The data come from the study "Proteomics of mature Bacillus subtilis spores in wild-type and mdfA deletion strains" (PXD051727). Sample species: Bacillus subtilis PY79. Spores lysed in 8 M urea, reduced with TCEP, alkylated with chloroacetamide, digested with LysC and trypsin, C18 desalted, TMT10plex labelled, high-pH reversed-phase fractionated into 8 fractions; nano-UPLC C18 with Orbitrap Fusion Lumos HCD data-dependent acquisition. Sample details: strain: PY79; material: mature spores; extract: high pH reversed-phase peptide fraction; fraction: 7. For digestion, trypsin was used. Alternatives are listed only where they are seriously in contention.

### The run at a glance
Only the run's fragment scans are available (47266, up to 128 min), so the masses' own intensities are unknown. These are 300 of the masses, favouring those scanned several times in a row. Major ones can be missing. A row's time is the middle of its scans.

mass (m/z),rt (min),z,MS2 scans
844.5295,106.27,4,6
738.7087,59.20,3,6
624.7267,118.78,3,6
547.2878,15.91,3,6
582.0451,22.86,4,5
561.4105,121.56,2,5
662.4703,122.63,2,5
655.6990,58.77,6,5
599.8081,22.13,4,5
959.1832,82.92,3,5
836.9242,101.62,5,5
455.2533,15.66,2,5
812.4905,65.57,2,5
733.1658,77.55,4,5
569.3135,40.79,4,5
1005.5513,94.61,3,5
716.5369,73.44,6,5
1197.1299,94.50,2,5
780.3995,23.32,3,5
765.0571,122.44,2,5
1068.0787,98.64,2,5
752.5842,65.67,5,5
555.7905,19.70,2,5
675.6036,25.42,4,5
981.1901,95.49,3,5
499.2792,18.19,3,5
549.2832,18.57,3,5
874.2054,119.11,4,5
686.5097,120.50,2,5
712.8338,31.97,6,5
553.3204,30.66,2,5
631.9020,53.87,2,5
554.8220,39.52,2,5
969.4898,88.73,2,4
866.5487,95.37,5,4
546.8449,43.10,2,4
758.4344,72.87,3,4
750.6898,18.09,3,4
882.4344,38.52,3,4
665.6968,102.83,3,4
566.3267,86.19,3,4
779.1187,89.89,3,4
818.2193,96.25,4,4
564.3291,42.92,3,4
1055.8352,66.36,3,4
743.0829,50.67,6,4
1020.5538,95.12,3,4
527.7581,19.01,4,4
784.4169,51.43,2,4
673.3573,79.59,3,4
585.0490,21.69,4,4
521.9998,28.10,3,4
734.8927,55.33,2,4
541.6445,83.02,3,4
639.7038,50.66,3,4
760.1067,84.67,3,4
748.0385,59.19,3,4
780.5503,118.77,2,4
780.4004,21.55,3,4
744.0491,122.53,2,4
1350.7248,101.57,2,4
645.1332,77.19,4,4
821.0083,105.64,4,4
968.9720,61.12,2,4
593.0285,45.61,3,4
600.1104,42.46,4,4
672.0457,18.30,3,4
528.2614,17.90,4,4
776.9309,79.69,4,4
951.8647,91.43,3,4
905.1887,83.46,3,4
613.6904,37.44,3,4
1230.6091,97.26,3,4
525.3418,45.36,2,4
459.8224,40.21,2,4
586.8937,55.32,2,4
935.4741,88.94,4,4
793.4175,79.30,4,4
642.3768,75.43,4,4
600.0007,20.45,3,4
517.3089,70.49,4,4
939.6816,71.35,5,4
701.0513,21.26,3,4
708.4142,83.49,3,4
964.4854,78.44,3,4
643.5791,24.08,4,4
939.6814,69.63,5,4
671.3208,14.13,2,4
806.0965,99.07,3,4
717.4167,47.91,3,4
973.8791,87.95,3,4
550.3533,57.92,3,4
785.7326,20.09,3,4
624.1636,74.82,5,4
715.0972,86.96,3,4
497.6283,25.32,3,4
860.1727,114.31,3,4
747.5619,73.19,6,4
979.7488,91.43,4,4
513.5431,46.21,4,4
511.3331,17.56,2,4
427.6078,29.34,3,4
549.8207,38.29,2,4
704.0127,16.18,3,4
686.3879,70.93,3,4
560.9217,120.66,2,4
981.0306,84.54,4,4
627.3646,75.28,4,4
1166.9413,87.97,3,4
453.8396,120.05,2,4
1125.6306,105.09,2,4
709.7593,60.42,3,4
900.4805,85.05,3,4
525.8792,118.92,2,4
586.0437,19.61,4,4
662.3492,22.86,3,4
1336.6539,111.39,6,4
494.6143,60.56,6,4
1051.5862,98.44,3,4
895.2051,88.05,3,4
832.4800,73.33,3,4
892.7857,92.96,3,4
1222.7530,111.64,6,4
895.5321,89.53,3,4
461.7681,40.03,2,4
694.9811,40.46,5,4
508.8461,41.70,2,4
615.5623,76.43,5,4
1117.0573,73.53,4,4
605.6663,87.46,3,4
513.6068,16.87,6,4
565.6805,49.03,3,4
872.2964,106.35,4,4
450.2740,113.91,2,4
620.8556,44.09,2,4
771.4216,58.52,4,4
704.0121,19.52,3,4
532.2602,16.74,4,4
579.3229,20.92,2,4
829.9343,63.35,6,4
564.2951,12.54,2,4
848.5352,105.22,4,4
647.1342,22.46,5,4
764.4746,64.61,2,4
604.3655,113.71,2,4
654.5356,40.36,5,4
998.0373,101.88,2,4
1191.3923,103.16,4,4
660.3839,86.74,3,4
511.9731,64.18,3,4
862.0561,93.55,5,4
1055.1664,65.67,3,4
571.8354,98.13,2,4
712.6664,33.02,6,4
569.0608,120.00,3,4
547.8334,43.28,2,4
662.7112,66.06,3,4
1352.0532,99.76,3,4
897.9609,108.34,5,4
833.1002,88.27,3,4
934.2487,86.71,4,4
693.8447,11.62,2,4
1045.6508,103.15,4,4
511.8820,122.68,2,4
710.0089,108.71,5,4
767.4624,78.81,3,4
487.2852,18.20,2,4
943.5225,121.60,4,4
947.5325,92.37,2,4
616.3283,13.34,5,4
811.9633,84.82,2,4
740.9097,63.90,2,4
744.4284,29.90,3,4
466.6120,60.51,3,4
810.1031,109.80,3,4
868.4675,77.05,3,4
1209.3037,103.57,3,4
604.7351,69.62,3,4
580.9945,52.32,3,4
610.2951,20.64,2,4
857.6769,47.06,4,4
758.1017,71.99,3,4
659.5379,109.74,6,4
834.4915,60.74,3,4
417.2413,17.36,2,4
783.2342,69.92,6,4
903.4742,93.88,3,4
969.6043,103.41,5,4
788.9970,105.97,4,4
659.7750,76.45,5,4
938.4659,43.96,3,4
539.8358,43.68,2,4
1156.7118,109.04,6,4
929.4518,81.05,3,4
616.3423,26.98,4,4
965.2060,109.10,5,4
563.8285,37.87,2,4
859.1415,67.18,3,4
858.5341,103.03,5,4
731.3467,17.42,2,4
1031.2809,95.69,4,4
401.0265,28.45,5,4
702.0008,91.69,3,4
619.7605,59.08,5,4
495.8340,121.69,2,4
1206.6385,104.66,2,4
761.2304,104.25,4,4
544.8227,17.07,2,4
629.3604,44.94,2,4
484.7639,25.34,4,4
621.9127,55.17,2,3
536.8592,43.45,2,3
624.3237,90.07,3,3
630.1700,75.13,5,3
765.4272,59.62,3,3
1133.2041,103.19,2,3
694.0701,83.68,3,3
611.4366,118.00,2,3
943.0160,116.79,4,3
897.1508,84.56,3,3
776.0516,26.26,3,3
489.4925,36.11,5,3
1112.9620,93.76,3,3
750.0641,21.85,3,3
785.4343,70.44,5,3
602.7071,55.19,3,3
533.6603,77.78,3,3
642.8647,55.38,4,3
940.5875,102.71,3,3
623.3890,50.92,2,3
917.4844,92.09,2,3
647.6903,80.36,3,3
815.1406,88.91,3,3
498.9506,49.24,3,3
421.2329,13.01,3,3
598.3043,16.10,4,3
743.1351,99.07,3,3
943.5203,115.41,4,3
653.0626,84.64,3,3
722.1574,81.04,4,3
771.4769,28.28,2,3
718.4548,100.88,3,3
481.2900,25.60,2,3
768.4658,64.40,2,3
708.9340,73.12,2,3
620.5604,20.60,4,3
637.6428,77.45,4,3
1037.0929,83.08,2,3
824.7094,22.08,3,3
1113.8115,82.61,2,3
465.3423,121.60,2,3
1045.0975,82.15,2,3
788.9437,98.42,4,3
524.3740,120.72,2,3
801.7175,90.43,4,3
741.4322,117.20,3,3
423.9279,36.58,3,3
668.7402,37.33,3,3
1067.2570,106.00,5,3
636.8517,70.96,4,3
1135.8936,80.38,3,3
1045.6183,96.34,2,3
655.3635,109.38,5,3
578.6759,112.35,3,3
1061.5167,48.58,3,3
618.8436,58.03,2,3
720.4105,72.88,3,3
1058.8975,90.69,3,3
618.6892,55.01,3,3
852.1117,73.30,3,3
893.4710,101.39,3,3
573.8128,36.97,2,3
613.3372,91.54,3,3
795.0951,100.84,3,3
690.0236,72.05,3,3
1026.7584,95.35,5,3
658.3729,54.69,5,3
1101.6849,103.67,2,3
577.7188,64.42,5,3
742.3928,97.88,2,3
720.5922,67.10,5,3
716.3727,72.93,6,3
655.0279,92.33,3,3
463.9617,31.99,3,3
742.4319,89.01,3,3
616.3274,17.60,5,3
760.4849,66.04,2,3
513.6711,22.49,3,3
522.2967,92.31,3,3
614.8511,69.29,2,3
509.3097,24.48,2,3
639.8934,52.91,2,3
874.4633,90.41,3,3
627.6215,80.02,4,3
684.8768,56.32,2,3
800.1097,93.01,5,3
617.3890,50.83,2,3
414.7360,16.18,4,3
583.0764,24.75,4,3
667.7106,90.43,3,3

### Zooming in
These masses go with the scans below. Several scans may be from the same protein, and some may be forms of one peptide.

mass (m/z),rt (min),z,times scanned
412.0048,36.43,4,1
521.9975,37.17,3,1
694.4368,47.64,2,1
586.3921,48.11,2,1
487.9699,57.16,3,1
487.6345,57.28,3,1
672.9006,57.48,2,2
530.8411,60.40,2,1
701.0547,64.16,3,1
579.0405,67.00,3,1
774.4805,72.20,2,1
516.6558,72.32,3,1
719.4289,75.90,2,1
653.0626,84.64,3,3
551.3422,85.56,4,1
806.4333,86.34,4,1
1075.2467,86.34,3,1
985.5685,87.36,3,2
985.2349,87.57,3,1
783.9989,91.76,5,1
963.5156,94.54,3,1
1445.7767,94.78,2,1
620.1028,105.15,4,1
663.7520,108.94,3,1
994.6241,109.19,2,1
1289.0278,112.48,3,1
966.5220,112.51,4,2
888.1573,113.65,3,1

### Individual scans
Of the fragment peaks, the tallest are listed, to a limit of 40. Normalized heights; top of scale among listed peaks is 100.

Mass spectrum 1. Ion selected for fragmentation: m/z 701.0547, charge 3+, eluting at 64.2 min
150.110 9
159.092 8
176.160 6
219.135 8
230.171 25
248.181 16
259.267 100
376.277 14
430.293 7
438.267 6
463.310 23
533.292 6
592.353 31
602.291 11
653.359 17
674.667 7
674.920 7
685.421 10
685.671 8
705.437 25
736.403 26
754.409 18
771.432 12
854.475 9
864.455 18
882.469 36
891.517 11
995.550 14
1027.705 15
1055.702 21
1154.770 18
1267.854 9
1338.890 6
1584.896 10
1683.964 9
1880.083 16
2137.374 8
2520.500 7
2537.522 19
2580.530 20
Fragment assignments: 159.092 imm W | 230.171 cleaved tag | 376.277 y1+ | 438.267 b2+ | 463.310 y2+ | 592.353 y3+ | 653.359 b4+ | 705.437 y4+ | 736.403 b5-H2O+ | 754.409 b5+ | 854.475 a6+ | 864.455 b6-H2O+ | 882.469 b6+ | 891.517 y5+ | 995.550 b7+
Candidates: {"(tmt)-AHTNTQLSQWLESK(tmt)": "very high, 99%"}
Source protein: Uncharacterized protein YmzB (ymzB, O31786)

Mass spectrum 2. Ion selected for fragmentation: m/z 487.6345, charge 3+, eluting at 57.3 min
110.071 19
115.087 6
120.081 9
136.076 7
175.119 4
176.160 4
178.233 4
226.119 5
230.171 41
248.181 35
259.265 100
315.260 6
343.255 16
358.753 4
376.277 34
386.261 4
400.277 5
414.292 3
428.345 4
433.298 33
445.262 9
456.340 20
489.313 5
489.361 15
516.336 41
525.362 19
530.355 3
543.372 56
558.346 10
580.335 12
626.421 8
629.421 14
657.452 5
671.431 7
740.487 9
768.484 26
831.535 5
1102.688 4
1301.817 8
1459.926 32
Fragment assignments: 230.171 cleaved tag | 315.260 a1+ | 343.255 b1+ | 376.277 y1+ | 428.345 a2+ | 433.298 y2+ | 456.340 b2+ | 516.336 y3-CH4SO+ | 525.362 b3-H2O+ | 543.372 b3+ | 580.335 y3+ | 629.421 y4-CH4SO+ | 740.487 a5+ | 768.484 b5+
Candidates: {"(tmt)-LISPQIM(ox)GK(tmt)": "very high, 99%"}
Source protein: Putative transport protein YubA (yubA, O32086)

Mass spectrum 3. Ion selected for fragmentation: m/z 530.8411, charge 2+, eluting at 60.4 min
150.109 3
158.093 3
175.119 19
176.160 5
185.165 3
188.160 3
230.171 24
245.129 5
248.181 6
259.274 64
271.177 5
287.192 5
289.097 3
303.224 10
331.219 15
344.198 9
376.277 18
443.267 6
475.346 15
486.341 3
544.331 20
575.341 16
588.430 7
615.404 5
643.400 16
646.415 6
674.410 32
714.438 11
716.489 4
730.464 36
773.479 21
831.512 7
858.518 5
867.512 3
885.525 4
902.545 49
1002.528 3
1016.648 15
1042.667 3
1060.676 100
Fragment assignments: 158.093 y1-NH3+ | 175.119 y1+ | 230.171 cleaved tag | 271.177 y2-NH3+ | 303.224 a1+ | 331.219 b1+ | 344.198 internal-PFV | 443.267 internal-PFVV | 486.341 y4+ | 575.341 b3+ | 646.415 a4+ | 674.410 b4+ | 730.464 y6+ | 773.479 b5+ | 1060.676 prec+
Candidates: {"(tmt)-TPFVVIR": "very high, 99%"}
Source protein: 5'-methylthioadenosine/S-adenosylhomocysteine nucleosidase (mtnN, O32028)

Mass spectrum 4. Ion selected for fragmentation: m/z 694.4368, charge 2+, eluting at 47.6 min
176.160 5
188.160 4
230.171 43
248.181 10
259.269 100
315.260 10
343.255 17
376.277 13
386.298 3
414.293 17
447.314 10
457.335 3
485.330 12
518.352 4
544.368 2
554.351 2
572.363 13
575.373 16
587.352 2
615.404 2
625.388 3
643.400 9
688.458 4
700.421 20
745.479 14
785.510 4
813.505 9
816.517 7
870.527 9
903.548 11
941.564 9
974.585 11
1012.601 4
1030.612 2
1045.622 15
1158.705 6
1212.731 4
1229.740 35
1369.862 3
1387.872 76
Fragment assignments: 230.171 cleaved tag | 315.260 a1+ | 343.255 b1+ | 376.277 y1+ | 386.298 a2+ | 414.293 b2+ | 447.314 y2+ | 457.335 a3+ | 485.330 b3+ | 518.352 y3+ | 544.368 a4+ | 554.351 b4-H2O+ | 572.363 b4+ | 575.373 y4+ | 615.404 a5+ | 625.388 b5-H2O+ | 643.400 b5+ | 688.458 y5+ | 700.421 b6+ | 745.479 y6+ | 785.510 a7+ | 813.505 b7+ | 816.517 y7+ | 870.527 b8+ | 903.548 y8+ | 941.564 b9+ | 974.585 y9+ | 1012.601 b10+ | 1045.622 y10+ | 1387.872 prec+
Candidates: {"(tmt)-LAASAGIGAAK(tmt)": "very high, 99%"}
Source protein: Sporulation-control protein spo0M (spo0M, P71088)

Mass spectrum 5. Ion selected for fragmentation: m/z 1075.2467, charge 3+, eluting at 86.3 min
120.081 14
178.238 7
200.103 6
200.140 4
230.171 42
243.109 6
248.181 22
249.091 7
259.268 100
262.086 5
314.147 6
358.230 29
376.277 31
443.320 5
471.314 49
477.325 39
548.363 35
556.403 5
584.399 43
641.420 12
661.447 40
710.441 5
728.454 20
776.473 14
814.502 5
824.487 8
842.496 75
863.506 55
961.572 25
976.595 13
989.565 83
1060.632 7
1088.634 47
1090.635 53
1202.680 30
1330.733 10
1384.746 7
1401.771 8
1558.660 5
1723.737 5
Fragment assignments: 120.081 imm F | 200.103 internal-QA | 230.171 cleaved tag | 243.109 internal-NQ | 249.091 internal-TM(ox) | 262.086 internal-M(ox)N | 314.147 internal-NQA | 358.230 b1+ | 376.277 y1+ | 443.320 a2+ | 471.314 b2+ | 477.325 y2+ | 548.363 y3+ | 556.403 a3+ | 584.399 b3+ | 641.420 b4+ | 661.447 y4+ | 710.441 b5-H2O+ | 728.454 b5+ | 776.473 y5+ | 814.502 a6+ | 824.487 b6-H2O+ | 842.496 b6+ | 863.506 y6+ | 961.572 a7+ | 976.595 y7+ | 989.565 b7+ | 1060.632 a8+ | 1088.634 b8+ | 1090.635 y8+ | 1202.680 b9+ | 1330.733 b10+ | 1384.746 b11-NH3+ | 1401.771 b11+
Candidates: {"(tmt)-QLIGSNFVNQAQQTM(ox)NINISDLATK(tmt) as its M+1 isotope": "high, 95%"}
Source protein: Putative transport protein YubA (yubA, O32086)

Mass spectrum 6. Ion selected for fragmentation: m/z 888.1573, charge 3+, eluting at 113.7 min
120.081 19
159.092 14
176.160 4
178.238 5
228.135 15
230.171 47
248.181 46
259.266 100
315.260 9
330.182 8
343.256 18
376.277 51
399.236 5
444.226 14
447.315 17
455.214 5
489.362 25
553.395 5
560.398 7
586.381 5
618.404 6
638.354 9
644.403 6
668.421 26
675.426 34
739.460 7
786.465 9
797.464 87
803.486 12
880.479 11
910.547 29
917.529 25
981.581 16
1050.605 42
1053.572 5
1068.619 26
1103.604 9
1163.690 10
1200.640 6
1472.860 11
Fragment assignments: 120.081 imm F | 159.092 imm W | 230.171 cleaved tag | 315.260 a1+ | 343.256 b1+ | 376.277 y1+ | 455.214 internal-PLDE | 489.362 y2+ | 553.395 b3+ | 618.404 y3+ | 668.421 b4+ | 675.426 y4+ | 786.465 y5-NH3+ | 797.464 b5+ | 803.486 y5+ | 910.547 b6+ | 917.529 y6+ | 981.581 b7+ | 1050.605 b8-H2O+ | 1068.619 b8+ | 1103.604 y7+ | 1163.690 b9-H2O+
Candidates: {"(tmt)-LPLDEIASIFETWNQGELK(tmt) as its M+1 isotope": "very high, 99%"}
Source protein: 6-phosphogluconate dehydrogenase, NAD(+)-dependent, decarboxylating (gntZ, P12013)

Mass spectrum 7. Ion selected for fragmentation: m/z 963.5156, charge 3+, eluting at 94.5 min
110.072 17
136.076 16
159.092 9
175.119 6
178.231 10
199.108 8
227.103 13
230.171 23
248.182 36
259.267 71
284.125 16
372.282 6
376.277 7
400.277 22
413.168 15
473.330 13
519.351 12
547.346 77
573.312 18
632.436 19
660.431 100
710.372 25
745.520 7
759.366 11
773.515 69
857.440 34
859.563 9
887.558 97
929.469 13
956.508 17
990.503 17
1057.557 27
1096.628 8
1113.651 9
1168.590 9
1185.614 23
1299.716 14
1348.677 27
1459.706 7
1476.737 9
Fragment assignments: 110.072 imm H | 136.076 imm Y | 175.119 y1+ | 199.108 internal-PE-CO | 227.103 internal-PE | 230.171 cleaved tag | 284.125 internal-PEG | 372.282 a2+ | 400.277 b2+ | 413.168 internal-PEGE | 519.351 a3+ | 547.346 b3+ | 573.312 y5+ | 632.436 a4+ | 660.431 b4+ | 710.372 y6+ | 745.520 a5+ | 773.515 b5+ | 857.440 y7+ | 859.563 a6+ | 887.558 b6+ | 956.508 y8+ | 1057.557 y9+ | 1096.628 b8-NH3+ | 1113.651 b8+ | 1168.590 y10-NH3+ | 1185.614 y10+ | 1299.716 b10+ | 1348.677 y11+ | 1459.706 y12-NH3+ | 1476.737 y12+
Candidates: {"(tmt)-GLFIINPEGELQYQTVFHNNIGR": "very high, 99%"}
Source protein: Putative peroxiredoxin YkuU (ykuU, O34564)

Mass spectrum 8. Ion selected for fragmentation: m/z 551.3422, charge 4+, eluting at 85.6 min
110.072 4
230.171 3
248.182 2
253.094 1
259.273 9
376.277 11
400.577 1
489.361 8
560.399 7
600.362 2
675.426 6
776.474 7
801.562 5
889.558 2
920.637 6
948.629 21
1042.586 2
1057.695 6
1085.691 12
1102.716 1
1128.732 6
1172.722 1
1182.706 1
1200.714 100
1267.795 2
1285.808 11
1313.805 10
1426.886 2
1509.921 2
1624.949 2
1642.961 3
Fragment assignments: 110.072 imm H | 230.171 cleaved tag | 253.094 internal-HD | 376.277 y1+ | 489.361 y2+ | 560.399 y3+ | 675.426 y4+ | 776.474 y5+ | 801.562 b3+ | 889.558 y6+ | 920.637 a4+ | 948.629 b4+ | 1057.695 a5+ | 1085.691 b5+ | 1172.722 a6+ | 1182.706 b6-H2O+ | 1200.714 b6+ | 1285.808 a7+ | 1313.805 b7+ | 1426.886 b8+ | 1509.921 b9-H2O+ | 1624.949 b10-H2O+ | 1642.961 b10+
Candidates: {"(tmt)-K(tmt)LTFHDILTDALK(tmt)": "very high, 99%"}
Source protein: Long-chain-fatty-acid--CoA ligase (lcfA, P94547)

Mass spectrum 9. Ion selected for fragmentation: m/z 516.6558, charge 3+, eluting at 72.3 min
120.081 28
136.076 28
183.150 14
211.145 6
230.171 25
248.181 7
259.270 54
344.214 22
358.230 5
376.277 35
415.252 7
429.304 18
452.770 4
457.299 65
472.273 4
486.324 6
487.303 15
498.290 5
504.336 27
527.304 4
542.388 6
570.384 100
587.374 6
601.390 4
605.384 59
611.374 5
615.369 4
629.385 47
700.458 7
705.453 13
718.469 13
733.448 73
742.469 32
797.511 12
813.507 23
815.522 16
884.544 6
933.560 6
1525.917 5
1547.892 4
Fragment assignments: 136.076 imm Y | 183.150 internal-PL-CO | 211.145 internal-PL | 230.171 cleaved tag | 344.214 b1+ | 376.277 y1+ | 429.304 a2+ | 457.299 b2+ | 486.324 y2-H2O+ | 504.336 y2+ | 542.388 a3+ | 570.384 b3+ | 587.374 y3-H2O+ | 605.384 y3+ | 700.458 y4-H2O+ | 705.453 a4+ | 718.469 y4+ | 733.448 b4+ | 797.511 y5-H2O+ | 815.522 y5+
Candidates: {"(tmt)-NILYPLTQK(tmt)": "very high, 99%"}
Source protein: Long-chain-fatty-acid--CoA ligase (lcfA, P94547)

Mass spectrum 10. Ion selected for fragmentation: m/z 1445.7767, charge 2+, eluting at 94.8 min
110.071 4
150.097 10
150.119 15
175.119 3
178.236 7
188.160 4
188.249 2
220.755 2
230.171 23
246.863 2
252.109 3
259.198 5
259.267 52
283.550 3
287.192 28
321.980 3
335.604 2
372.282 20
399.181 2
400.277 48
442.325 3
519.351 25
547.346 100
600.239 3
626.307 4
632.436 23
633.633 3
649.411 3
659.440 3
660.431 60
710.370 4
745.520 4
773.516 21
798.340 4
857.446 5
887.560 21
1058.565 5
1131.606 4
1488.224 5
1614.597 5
Fragment assignments: 110.071 imm H | 175.119 y1+ | 230.171 cleaved tag | 252.109 internal-HN | 259.198 a1+ | 287.192 b1+ | 372.282 a2+ | 399.181 internal-FHN | 400.277 b2+ | 519.351 a3+ | 547.346 b3+ | 632.436 a4+ | 660.431 b4+ | 710.370 y6+ | 745.520 a5+ | 773.516 b5+ | 857.446 y7+ | 887.560 b6+
Candidates: {"(tmt)-GLFIINPEGELQYQTVFHNNIGR as its M+2 isotope": "high, 90%"}
Source protein: Putative peroxiredoxin YkuU (ykuU, O34564)

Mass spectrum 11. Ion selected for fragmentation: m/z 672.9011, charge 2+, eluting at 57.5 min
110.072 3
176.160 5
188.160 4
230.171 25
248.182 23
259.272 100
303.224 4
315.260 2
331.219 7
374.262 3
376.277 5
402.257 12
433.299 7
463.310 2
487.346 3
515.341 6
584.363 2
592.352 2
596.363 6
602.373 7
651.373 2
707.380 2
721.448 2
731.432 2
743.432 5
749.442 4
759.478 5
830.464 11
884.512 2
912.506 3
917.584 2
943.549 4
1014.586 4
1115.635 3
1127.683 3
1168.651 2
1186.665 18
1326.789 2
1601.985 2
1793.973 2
Fragment assignments: 230.171 cleaved tag | 303.224 a1+ | 331.219 b1+ | 374.262 a2+ | 376.277 y1+ | 402.257 b2+ | 433.299 y2+ | 487.346 a3+ | 515.341 b3+ | 584.363 b4-H2O+ | 596.363 y3+ | 602.373 b4+ | 721.448 a5+ | 731.432 b5-H2O+ | 743.432 y4+ | 749.442 b5+ | 830.464 y5+ | 884.512 a6+ | 912.506 b6+ | 943.549 y6+ | 1014.586 y7+
Candidates: {"(tmt)-TAISFYGK(tmt)": "very high, 99%"}
Source protein: Long-chain-fatty-acid--CoA ligase (lcfA, P94547)

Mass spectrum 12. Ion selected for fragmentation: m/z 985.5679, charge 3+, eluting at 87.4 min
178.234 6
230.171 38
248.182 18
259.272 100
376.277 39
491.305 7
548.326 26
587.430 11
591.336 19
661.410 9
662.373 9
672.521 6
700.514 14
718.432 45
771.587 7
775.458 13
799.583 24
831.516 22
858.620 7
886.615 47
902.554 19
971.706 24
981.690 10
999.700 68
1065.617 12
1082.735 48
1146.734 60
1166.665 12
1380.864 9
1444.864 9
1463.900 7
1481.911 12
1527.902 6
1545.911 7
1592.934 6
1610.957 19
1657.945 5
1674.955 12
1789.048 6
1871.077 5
Fragment assignments: 230.171 cleaved tag | 376.277 y1+ | 491.305 y2+ | 548.326 y3+ | 587.430 b1+ | 661.410 y4+ | 672.521 a2+ | 700.514 b2+ | 718.432 y5+ | 771.587 a3+ | 799.583 b3+ | 831.516 y6+ | 858.620 a4+ | 886.615 b4+ | 902.554 y7+ | 971.706 a5+ | 981.690 b5-H2O+ | 999.700 b5+ | 1065.617 y8+ | 1082.735 b6-CH4SO+ | 1146.734 b6+ | 1166.665 y9+ | 1380.864 b9-CH4SO+ | 1444.864 b9+ | 1481.911 b10-CH4SO+ | 1527.902 b10-H2O+ | 1545.911 b10+ | 1610.957 b11-CH4SO+ | 1674.955 b11+ | 1871.077 b13-H2O+
Candidates: {"(tmt)-K(tmt)IVSLM(ox)PSNTEITYALGLGDK(tmt) as its M+1 isotope": "very high, 99%"}
Source protein: Uncharacterized ABC transporter substrate-binding lipoprotein YvrC (yvrC, O34805)

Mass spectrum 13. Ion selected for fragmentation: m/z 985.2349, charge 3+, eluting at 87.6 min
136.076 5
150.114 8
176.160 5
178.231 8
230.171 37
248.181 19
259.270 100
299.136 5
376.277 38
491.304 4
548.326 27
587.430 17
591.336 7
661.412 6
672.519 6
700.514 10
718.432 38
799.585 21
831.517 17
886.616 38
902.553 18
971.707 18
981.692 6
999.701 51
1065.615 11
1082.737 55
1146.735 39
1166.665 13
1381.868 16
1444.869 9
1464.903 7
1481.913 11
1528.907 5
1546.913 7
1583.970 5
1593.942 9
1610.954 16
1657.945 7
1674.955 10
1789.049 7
Fragment assignments: 136.076 imm Y | 230.171 cleaved tag | 299.136 internal-PSN | 376.277 y1+ | 491.304 y2+ | 548.326 y3+ | 587.430 b1+ | 661.412 y4+ | 672.519 a2+ | 700.514 b2+ | 718.432 y5+ | 799.585 b3+ | 831.517 y6+ | 886.616 b4+ | 902.553 y7+ | 971.707 a5+ | 981.692 b5-H2O+ | 999.701 b5+ | 1065.615 y8+ | 1082.737 b6-CH4SO+ | 1146.735 b6+ | 1166.665 y9+ | 1444.869 b9+ | 1481.913 b10-CH4SO+ | 1610.954 b11-CH4SO+ | 1674.955 b11+
Candidates: {"(tmt)-K(tmt)IVSLM(ox)PSNTEITYALGLGDK(tmt)": "very high, 99%"}
Source protein: Uncharacterized ABC transporter substrate-binding lipoprotein YvrC (yvrC, O34805)

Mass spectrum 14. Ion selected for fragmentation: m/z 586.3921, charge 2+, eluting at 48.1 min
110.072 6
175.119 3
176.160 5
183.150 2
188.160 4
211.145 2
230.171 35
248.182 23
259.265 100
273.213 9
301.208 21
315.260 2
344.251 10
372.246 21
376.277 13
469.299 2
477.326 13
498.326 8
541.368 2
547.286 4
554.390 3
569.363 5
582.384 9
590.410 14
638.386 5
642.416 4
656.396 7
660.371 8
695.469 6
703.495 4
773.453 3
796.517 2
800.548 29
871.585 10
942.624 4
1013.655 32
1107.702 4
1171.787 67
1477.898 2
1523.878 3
Fragment assignments: 230.171 cleaved tag | 273.213 a1+ | 301.208 b1+ | 344.251 a2+ | 372.246 b2+ | 376.277 y1+ | 469.299 b3+ | 477.326 y2+ | 554.390 a4+ | 582.384 b4+ | 590.410 y3+ | 695.469 b5+ | 703.495 y4+ | 796.517 b6+ | 800.548 y5+ | 871.585 y6+ | 1171.787 prec+
Candidates: {"(tmt)-AAPILTK(tmt)": "very high, 99%"}
Source protein: 6-phosphogluconate dehydrogenase, NAD(+)-dependent, decarboxylating (gntZ, P12013)

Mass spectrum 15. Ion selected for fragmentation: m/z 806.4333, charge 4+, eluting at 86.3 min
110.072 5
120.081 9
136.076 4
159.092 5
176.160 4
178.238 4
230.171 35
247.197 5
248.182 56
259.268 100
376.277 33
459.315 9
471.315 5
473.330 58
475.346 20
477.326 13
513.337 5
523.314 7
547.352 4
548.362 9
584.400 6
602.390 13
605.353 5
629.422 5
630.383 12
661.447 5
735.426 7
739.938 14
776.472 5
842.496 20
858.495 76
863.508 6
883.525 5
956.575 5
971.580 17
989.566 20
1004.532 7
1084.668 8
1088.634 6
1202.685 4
Fragment assignments: 120.081 imm F | 230.171 cleaved tag | 376.277 y1+ | 459.315 y2-H2O+ | 471.315 b2+ | 477.326 y2+ | 548.362 y3+ | 584.400 b3+ | 661.447 y4+ | 776.472 y5+ | 842.496 b6+ | 863.508 y6+ | 989.566 b7+ | 1088.634 b8+ | 1202.685 b9+
Candidates: {"(tmt)-QLIGSNFVNQAQQTM(ox)NINISDLATK(tmt)": "very high, 99%"}
Source protein: Putative transport protein YubA (yubA, O32086)

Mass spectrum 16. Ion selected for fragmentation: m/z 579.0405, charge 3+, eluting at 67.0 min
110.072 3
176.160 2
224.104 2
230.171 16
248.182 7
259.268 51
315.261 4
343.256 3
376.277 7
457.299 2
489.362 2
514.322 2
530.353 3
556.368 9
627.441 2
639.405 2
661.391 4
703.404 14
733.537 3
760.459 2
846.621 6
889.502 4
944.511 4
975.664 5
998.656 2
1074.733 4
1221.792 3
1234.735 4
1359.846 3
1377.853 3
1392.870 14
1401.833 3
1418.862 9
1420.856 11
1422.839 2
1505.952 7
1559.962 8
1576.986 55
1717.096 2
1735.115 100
Fragment assignments: 230.171 cleaved tag | 315.261 a1+ | 343.256 b1+ | 376.277 y1+ | 514.322 b3+ | 661.391 b4+ | 733.537 y2+ | 760.459 b5+ | 846.621 y3+ | 889.502 b6+ | 975.664 y4+ | 1074.733 y5+ | 1221.792 y6+ | 1359.846 b8+ | 1392.870 y8+ | 1735.115 prec+
Candidates: {"(tmt)-IGNFVEIK(tmt)K(tmt)": "very high, 99%"}
Source protein: Bifunctional protein GlmU (glmU, P14192)

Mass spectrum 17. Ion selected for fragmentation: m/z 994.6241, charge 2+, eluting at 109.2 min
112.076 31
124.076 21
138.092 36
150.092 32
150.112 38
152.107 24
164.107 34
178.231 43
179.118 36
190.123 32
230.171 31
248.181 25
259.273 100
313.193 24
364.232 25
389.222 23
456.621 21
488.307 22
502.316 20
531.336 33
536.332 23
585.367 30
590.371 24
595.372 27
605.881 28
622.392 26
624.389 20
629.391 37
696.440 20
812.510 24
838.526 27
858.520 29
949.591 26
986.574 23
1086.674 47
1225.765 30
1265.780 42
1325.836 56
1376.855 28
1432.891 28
Fragment assignments: 230.171 cleaved tag | 531.336 b3+ | 858.520 b6+ | 986.574 b7+ | 1325.836 b10+
Candidates: {"(tmt)-TLSIVDQILITSVK(tmt)": "high, 90%"}
Source protein: Long-chain-fatty-acid--CoA ligase (lcfA, P94547)

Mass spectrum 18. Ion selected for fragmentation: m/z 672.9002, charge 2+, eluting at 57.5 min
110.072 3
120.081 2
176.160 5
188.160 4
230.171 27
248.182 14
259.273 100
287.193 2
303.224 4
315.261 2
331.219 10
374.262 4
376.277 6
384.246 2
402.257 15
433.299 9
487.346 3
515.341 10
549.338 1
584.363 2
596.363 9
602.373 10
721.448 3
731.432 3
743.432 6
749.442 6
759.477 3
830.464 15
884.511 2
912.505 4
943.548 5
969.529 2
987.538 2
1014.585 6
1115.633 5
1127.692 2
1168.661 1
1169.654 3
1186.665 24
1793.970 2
Same precursor as scan 11 and at about the same time. Shared peaks include that scan's b6+, y1+, y2+, y3+, y4+, y5+, y6+ and y7+.
Fragment assignments: 120.081 imm F | 230.171 cleaved tag | 303.224 a1+ | 331.219 b1+ | 374.262 a2+ | 376.277 y1+ | 384.246 b2-H2O+ | 402.257 b2+ | 433.299 y2+ | 487.346 a3+ | 515.341 b3+ | 584.363 b4-H2O+ | 596.363 y3+ | 602.373 b4+ | 721.448 a5+ | 731.432 b5-H2O+ | 743.432 y4+ | 749.442 b5+ | 830.464 y5+ | 884.511 a6+ | 912.505 b6+ | 943.548 y6+ | 969.529 b7+ | 1014.585 y7+
Candidates: {"(tmt)-TAISFYGK(tmt)": "very high, 99%"}
Source protein: Long-chain-fatty-acid--CoA ligase (lcfA, P94547)

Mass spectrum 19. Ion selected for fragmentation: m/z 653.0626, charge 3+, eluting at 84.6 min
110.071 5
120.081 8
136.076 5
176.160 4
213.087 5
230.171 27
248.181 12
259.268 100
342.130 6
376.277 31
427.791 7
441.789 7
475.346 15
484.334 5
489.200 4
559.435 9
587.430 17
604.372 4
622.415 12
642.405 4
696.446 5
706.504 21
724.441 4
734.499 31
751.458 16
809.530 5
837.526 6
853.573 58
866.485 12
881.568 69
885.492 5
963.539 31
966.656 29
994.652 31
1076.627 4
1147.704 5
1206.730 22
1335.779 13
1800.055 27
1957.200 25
Fragment assignments: 120.081 imm F | 213.087 internal-PD | 230.171 cleaved tag | 342.130 internal-PDE | 376.277 y1+ | 475.346 y2+ | 489.200 internal-PDEF | 559.435 a1+ | 587.430 b1+ | 622.415 y3+ | 706.504 a2+ | 734.499 b2+ | 751.458 y4+ | 853.573 a3+ | 866.485 y5+ | 881.568 b3+ | 963.539 y6+ | 966.656 a4+ | 994.652 b4+ | 1076.627 y7+ | 1206.730 b6+ | 1335.779 b7+
Candidates: {"(tmt)-K(tmt)FFLPDEFVK(tmt)": "very high, 99%"}
Source protein: Probable phosphatase YqeG (yqeG, P54452)

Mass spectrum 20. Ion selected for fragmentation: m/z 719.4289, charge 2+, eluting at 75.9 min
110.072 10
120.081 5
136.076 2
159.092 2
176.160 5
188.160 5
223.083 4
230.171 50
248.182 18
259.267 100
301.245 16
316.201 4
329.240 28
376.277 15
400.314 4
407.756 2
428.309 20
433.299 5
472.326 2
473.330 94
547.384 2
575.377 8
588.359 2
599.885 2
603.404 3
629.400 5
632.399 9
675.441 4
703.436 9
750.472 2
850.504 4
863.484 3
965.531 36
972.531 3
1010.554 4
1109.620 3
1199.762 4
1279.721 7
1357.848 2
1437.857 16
Fragment assignments: 120.081 imm F | 230.171 cleaved tag | 301.245 a1+ | 329.240 b1+ | 376.277 y1+ | 400.314 a2+ | 428.309 b2+ | 473.330 y2+ | 547.384 a3+ | 575.377 b3+ | 588.359 y3+ | 632.399 b4+ | 675.441 a5+ | 703.436 b5+ | 850.504 b6+ | 863.484 y6+ | 965.531 b7+ | 1010.554 y7+ | 1109.620 y8+ | 1437.857 prec+
Candidates: {"(tmt)-VVFGAFDPK(tmt)": "very high, 99%"}
Source protein: tRNA-specific adenosine deaminase (tadA, P21335)

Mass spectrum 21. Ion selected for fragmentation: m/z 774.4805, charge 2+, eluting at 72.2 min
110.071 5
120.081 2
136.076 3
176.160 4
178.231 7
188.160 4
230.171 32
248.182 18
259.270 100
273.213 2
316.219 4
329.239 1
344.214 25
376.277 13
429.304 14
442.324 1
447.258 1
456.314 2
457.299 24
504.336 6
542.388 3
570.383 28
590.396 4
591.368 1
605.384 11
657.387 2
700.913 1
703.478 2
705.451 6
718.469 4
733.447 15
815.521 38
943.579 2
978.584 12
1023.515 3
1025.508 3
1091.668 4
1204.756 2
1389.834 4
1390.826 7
The same neutral mass as scan 9, in a different charge state and at about the same time. Recurring here: that scan's b2+, b3+, b4+, y1+, y2+, y3+, y4+ and y5+.
Fragment assignments: 136.076 imm Y | 230.171 cleaved tag | 316.219 a1+ | 344.214 b1+ | 376.277 y1+ | 429.304 a2+ | 457.299 b2+ | 504.336 y2+ | 542.388 a3+ | 570.383 b3+ | 605.384 y3+ | 705.451 a4+ | 718.469 y4+ | 733.447 b4+ | 815.521 y5+ | 943.579 b6+ | 978.584 y6+ | 1091.668 y7+ | 1204.756 y8+
Candidates: {"(tmt)-NILYPLTQK(tmt)": "very high, 99%"}
Source protein: Long-chain-fatty-acid--CoA ligase (lcfA, P94547)

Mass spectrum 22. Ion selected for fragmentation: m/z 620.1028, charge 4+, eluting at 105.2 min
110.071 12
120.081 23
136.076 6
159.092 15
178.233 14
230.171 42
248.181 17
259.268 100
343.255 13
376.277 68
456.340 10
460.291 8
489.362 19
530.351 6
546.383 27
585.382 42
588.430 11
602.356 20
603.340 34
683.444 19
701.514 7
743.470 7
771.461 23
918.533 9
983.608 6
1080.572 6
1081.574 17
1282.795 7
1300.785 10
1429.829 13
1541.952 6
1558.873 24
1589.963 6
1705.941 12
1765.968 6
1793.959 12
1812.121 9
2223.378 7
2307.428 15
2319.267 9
Fragment assignments: 110.071 imm H | 120.081 imm F | 159.092 imm W | 230.171 cleaved tag | 343.255 b1+ | 376.277 y1+ | 456.340 b2+ | 489.362 y2+ | 546.383 y3+ | 585.382 b3+ | 683.444 y4+ | 743.470 a4+ | 771.461 b4+ | 918.533 b5+ | 1300.785 y7+ | 1429.829 y8+ | 1558.873 y9+ | 1705.941 y10+ | 1765.968 a10+ | 1793.959 b10+
Candidates: {"(tmt)-LIEWFEEMK(tmt)EHGIK(tmt) as its M+1 isotope": "very high, 99%"}
Source protein: Probable phosphatase YqeG (yqeG, P54452)

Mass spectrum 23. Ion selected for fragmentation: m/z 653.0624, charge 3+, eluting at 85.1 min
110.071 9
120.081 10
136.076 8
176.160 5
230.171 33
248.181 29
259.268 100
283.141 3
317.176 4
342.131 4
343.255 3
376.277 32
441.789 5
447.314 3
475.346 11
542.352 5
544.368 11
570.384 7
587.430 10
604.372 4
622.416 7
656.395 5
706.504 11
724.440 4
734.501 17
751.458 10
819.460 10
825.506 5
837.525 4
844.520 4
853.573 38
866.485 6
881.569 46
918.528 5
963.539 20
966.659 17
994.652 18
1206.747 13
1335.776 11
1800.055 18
The same precursor as scan 19 and at about the same time. Recurring here: that scan's b4+, b7+, y1+, y2+, y3+, y4+, y5+ and y6+.
Fragment assignments: 120.081 imm F | 230.171 cleaved tag | 342.131 internal-PDE | 376.277 y1+ | 475.346 y2+ | 587.430 b1+ | 622.416 y3+ | 706.504 a2+ | 734.501 b2+ | 751.458 y4+ | 853.573 a3+ | 866.485 y5+ | 881.569 b3+ | 963.539 y6+ | 966.659 a4+ | 994.652 b4+ | 1335.776 b7+
Candidates: {"(tmt)-K(tmt)FFLPDEFVK(tmt)": "very high, 99%"}
Source protein: Probable phosphatase YqeG (yqeG, P54452)

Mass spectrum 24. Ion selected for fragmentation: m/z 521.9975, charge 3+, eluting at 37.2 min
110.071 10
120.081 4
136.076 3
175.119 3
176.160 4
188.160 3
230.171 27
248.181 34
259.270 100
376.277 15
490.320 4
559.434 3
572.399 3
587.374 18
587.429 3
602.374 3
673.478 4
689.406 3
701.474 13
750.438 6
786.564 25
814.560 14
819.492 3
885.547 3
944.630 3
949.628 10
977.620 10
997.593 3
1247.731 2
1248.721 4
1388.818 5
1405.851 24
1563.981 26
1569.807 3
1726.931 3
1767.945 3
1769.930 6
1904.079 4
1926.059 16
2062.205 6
Fragment assignments: 136.076 imm Y | 230.171 cleaved tag | 376.277 y1+ | 490.320 y2+ | 559.434 a1+ | 587.374 y3+ | 587.429 b1+ | 673.478 a2+ | 701.474 b2+ | 750.438 y4+ | 786.564 a3+ | 814.560 b3+ | 949.628 a4+ | 977.620 b4+ | 1563.981 prec+
Candidates: {"(tmt)-K(tmt)NIYPNK(tmt)": "very high, 99%"}
Source protein: Uncharacterized HTH-type transcriptional regulator YybR (yybR, P37486)

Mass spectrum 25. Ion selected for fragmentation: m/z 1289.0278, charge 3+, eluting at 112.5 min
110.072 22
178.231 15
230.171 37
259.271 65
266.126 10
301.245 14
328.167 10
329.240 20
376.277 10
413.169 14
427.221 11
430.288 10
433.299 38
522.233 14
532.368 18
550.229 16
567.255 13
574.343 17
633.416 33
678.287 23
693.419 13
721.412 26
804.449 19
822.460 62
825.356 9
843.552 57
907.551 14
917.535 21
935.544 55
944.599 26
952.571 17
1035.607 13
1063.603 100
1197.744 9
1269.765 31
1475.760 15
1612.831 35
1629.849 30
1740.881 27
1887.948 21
Fragment assignments: 110.072 imm H | 230.171 cleaved tag | 266.126 internal-HQ | 301.245 a1+ | 329.240 b1+ | 376.277 y1+ | 413.169 internal-PGEE | 427.221 internal-PLDT | 430.288 b2+ | 433.299 y2+ | 532.368 y3+ | 550.229 internal-PGEEH | 574.343 b4+ | 633.416 y4+ | 678.287 internal-PGEEHQ | 693.419 a5+ | 721.412 b5+ | 804.449 b6-H2O+ | 822.460 b6+ | 843.552 y6+ | 907.551 a7+ | 917.535 b7-H2O+ | 935.544 b7+ | 944.599 y7+ | 1035.607 a8+ | 1063.603 b8+ | 1269.765 y10+ | 1475.760 b12+ | 1612.831 b13+ | 1740.881 b14+ | 1887.948 b15+
Candidates: {"(tmt)-VTGSFTIQPGEEHQFPFTFTLPLDTPITVGK(tmt) as its M+2 isotope": "very high, 99%"}
Source protein: Sporulation-control protein spo0M (spo0M, P71088)

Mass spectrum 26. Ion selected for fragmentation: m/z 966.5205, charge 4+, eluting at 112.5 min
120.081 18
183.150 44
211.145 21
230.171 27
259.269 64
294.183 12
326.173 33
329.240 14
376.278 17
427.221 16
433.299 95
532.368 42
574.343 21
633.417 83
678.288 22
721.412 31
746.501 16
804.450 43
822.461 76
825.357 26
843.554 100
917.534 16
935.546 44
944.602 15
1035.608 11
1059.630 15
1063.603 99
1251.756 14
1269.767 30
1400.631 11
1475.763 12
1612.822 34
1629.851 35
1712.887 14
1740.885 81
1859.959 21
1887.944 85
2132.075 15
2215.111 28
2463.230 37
Fragment assignments: 120.081 imm F | 183.150 internal-LP-CO | 211.145 internal-LP | 230.171 cleaved tag | 326.173 internal-PLD | 329.240 b1+ | 376.278 y1+ | 427.221 internal-PLDT | 433.299 y2+ | 532.368 y3+ | 574.343 b4+ | 633.417 y4+ | 678.288 internal-PGEEHQ | 721.412 b5+ | 746.501 y5+ | 804.450 b6-H2O+ | 822.461 b6+ | 843.554 y6+ | 917.534 b7-H2O+ | 935.546 b7+ | 944.602 y7+ | 1035.608 a8+ | 1059.630 y8+ | 1063.603 b8+ | 1251.756 y10-H2O+ | 1269.767 y10+ | 1475.763 b12+ | 1612.822 b13+ | 1712.887 a14+ | 1740.885 b14+ | 1859.959 a15+ | 1887.944 b15+ | 2132.075 b17+ | 2215.111 b18-H2O+ | 2463.230 b20-H2O+
Candidates: {"(tmt)-VTGSFTIQPGEEHQFPFTFTLPLDTPITVGK(tmt)": "very high, 99%"}
Source protein: Sporulation-control protein spo0M (spo0M, P71088)

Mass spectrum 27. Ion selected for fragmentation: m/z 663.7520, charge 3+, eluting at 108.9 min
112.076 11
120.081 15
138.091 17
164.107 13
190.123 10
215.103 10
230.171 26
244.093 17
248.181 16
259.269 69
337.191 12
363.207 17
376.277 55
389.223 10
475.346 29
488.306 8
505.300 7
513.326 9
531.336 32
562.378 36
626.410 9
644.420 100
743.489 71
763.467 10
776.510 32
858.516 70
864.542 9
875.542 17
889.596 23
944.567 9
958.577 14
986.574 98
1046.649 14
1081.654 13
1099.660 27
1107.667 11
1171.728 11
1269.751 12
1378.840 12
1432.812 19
Fragment assignments: 215.103 internal-VD | 230.171 cleaved tag | 244.093 internal-DQ | 376.277 y1+ | 475.346 y2+ | 513.326 b3-H2O+ | 531.336 b3+ | 562.378 y3+ | 626.410 b4-H2O+ | 644.420 b4+ | 743.489 b5+ | 776.510 y5+ | 858.516 b6+ | 889.596 y6+ | 958.577 a7+ | 986.574 b7+ | 1081.654 b8-H2O+ | 1099.660 b8+
Candidates: {"(tmt)-TLSIVDQILITSVK(tmt) as its M+1 isotope": "very high, 99%"}
Source protein: Long-chain-fatty-acid--CoA ligase (lcfA, P94547)

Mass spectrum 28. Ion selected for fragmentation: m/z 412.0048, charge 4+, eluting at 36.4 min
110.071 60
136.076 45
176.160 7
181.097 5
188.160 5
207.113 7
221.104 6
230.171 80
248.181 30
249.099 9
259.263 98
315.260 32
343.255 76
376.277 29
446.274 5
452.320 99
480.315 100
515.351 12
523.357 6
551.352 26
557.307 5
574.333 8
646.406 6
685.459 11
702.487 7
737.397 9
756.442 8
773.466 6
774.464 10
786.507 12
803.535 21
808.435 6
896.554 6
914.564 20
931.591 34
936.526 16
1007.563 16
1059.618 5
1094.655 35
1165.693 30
Fragment assignments: 110.071 imm H | 136.076 imm Y | 230.171 cleaved tag | 315.260 a1+ | 343.255 b1+ | 376.277 y1+ | 452.320 a2+ | 480.315 b2+ | 515.351 y2-NH3+ | 523.357 a3+ | 551.352 b3+ | 685.459 y4-NH3+ | 702.487 y4+ | 786.507 y5-NH3+ | 803.535 y5+ | 914.564 y6-NH3+ | 931.591 y6+ | 1094.655 y7+ | 1165.693 y8+
Candidates: {"(tmt)-LHAYQTGLRK(tmt)": "very high, 99%"}
Source protein: 6-phosphogluconate dehydrogenase, NAD(+)-dependent, decarboxylating (gntZ, P12013)

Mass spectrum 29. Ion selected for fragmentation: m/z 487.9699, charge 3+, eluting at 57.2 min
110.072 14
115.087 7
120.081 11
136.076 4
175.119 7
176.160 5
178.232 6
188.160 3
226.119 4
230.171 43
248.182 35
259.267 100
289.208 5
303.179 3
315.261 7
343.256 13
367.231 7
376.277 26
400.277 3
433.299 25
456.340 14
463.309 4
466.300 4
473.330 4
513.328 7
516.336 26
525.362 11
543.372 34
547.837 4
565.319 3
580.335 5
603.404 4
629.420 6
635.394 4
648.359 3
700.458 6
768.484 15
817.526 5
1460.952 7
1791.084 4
Fragment assignments: 230.171 cleaved tag | 315.261 a1+ | 343.256 b1+ | 376.277 y1+ | 433.299 y2+ | 456.340 b2+ | 516.336 y3-CH4SO+ | 525.362 b3-H2O+ | 543.372 b3+ | 580.335 y3+ | 629.420 y4-CH4SO+ | 768.484 b5+
Candidates: {"(tmt)-LISPQIM(ox)GK(tmt) as its M+1 isotope": "very high, 99%"}
Source protein: Putative transport protein YubA (yubA, O32086)

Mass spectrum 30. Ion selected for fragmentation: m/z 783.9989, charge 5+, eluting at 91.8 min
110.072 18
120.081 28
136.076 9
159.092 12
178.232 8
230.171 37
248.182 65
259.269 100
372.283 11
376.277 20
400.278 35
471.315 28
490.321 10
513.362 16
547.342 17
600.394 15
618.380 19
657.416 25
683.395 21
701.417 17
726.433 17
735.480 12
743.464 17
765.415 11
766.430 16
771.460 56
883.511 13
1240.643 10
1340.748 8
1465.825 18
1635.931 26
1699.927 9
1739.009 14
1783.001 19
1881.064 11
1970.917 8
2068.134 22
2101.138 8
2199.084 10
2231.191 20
Fragment assignments: -
Candidates: unidentified

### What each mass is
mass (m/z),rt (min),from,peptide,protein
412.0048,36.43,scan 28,(tmt)-LHAYQTGLRK(tmt),gntZ
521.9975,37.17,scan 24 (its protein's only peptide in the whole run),(tmt)-K(tmt)NIYPNK(tmt),yybR (rests on one peptide)
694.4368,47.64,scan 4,(tmt)-LAASAGIGAAK(tmt),spo0M
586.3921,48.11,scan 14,(tmt)-AAPILTK(tmt),gntZ
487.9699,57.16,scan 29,(tmt)-LISPQIM(ox)GK(tmt) as its M+1 isotope,yubA
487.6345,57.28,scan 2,(tmt)-LISPQIM(ox)GK(tmt),yubA
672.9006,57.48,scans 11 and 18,(tmt)-TAISFYGK(tmt),lcfA
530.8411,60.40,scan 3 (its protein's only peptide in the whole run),(tmt)-TPFVVIR,mtnN (rests on one peptide)
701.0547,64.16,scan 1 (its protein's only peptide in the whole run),(tmt)-AHTNTQLSQWLESK(tmt),ymzB (rests on one peptide)
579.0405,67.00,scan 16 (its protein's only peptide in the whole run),(tmt)-IGNFVEIK(tmt)K(tmt),glmU (rests on one peptide)
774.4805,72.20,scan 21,(tmt)-NILYPLTQK(tmt),lcfA
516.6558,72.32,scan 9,(tmt)-NILYPLTQK(tmt),lcfA
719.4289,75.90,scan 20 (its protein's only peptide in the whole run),(tmt)-VVFGAFDPK(tmt),tadA (rests on one peptide)
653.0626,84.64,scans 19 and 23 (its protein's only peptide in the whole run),(tmt)-K(tmt)FFLPDEFVK(tmt),yqeG (rests on one peptide)
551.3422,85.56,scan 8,(tmt)-K(tmt)LTFHDILTDALK(tmt),lcfA
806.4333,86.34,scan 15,(tmt)-QLIGSNFVNQAQQTM(ox)NINISDLATK(tmt),yubA
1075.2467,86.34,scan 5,(tmt)-QLIGSNFVNQAQQTM(ox)NINISDLATK(tmt) as its M+1 isotope,yubA
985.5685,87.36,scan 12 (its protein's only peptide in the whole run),(tmt)-K(tmt)IVSLM(ox)PSNTEITYALGLGDK(tmt) as its M+1 isotope,yvrC (rests on one peptide)
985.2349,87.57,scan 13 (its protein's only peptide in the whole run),(tmt)-K(tmt)IVSLM(ox)PSNTEITYALGLGDK(tmt),yvrC (rests on one peptide)
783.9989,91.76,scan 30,no label,-
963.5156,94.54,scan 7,(tmt)-GLFIINPEGELQYQTVFHNNIGR,ykuU
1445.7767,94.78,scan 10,(tmt)-GLFIINPEGELQYQTVFHNNIGR as its M+2 isotope,ykuU
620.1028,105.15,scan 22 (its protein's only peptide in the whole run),(tmt)-LIEWFEEMK(tmt)EHGIK(tmt) as its M+1 isotope,yqeG (rests on one peptide)
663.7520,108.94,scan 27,(tmt)-TLSIVDQILITSVK(tmt) as its M+1 isotope,lcfA
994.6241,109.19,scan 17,(tmt)-TLSIVDQILITSVK(tmt),lcfA
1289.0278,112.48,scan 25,(tmt)-VTGSFTIQPGEEHQFPFTFTLPLDTPITVGK(tmt) as its M+2 isotope,spo0M
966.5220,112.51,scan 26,(tmt)-VTGSFTIQPGEEHQFPFTFTLPLDTPITVGK(tmt),spo0M
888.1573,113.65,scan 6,(tmt)-LPLDEIASIFETWNQGELK(tmt) as its M+1 isotope,gntZ

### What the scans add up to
- Scans 2, 5, 15 and 29: 2 peptides of Putative transport protein YubA (yubA, O32086). These scans cover residues 132-156 and 314-322 of its 388 residues.
- Scans 4, 25 and 26: 2 peptides of Sporulation-control protein spo0M (spo0M, P71088). These scans cover residues 7-17 and 79-109 of its 258 residues.
- Scans 6, 14 and 28: 3 peptides of 6-phosphogluconate dehydrogenase, NAD(+)-dependent, decarboxylating (gntZ, P12013). These scans cover residues 151-157, 208-226 and 397-406 of its 468 residues.
- Scans 8, 9, 11, 17, 18, 21 and 27: 4 peptides of Long-chain-fatty-acid--CoA ligase (lcfA, P94547). These scans cover residues 41-61, 140-153 and 161-169 of its 560 residues.
- Scans 19, 22 and 23: 2 peptides of Probable phosphatase YqeG (yqeG, P54452). These scans cover residues 4-13 and 51-64 of its 172 residues.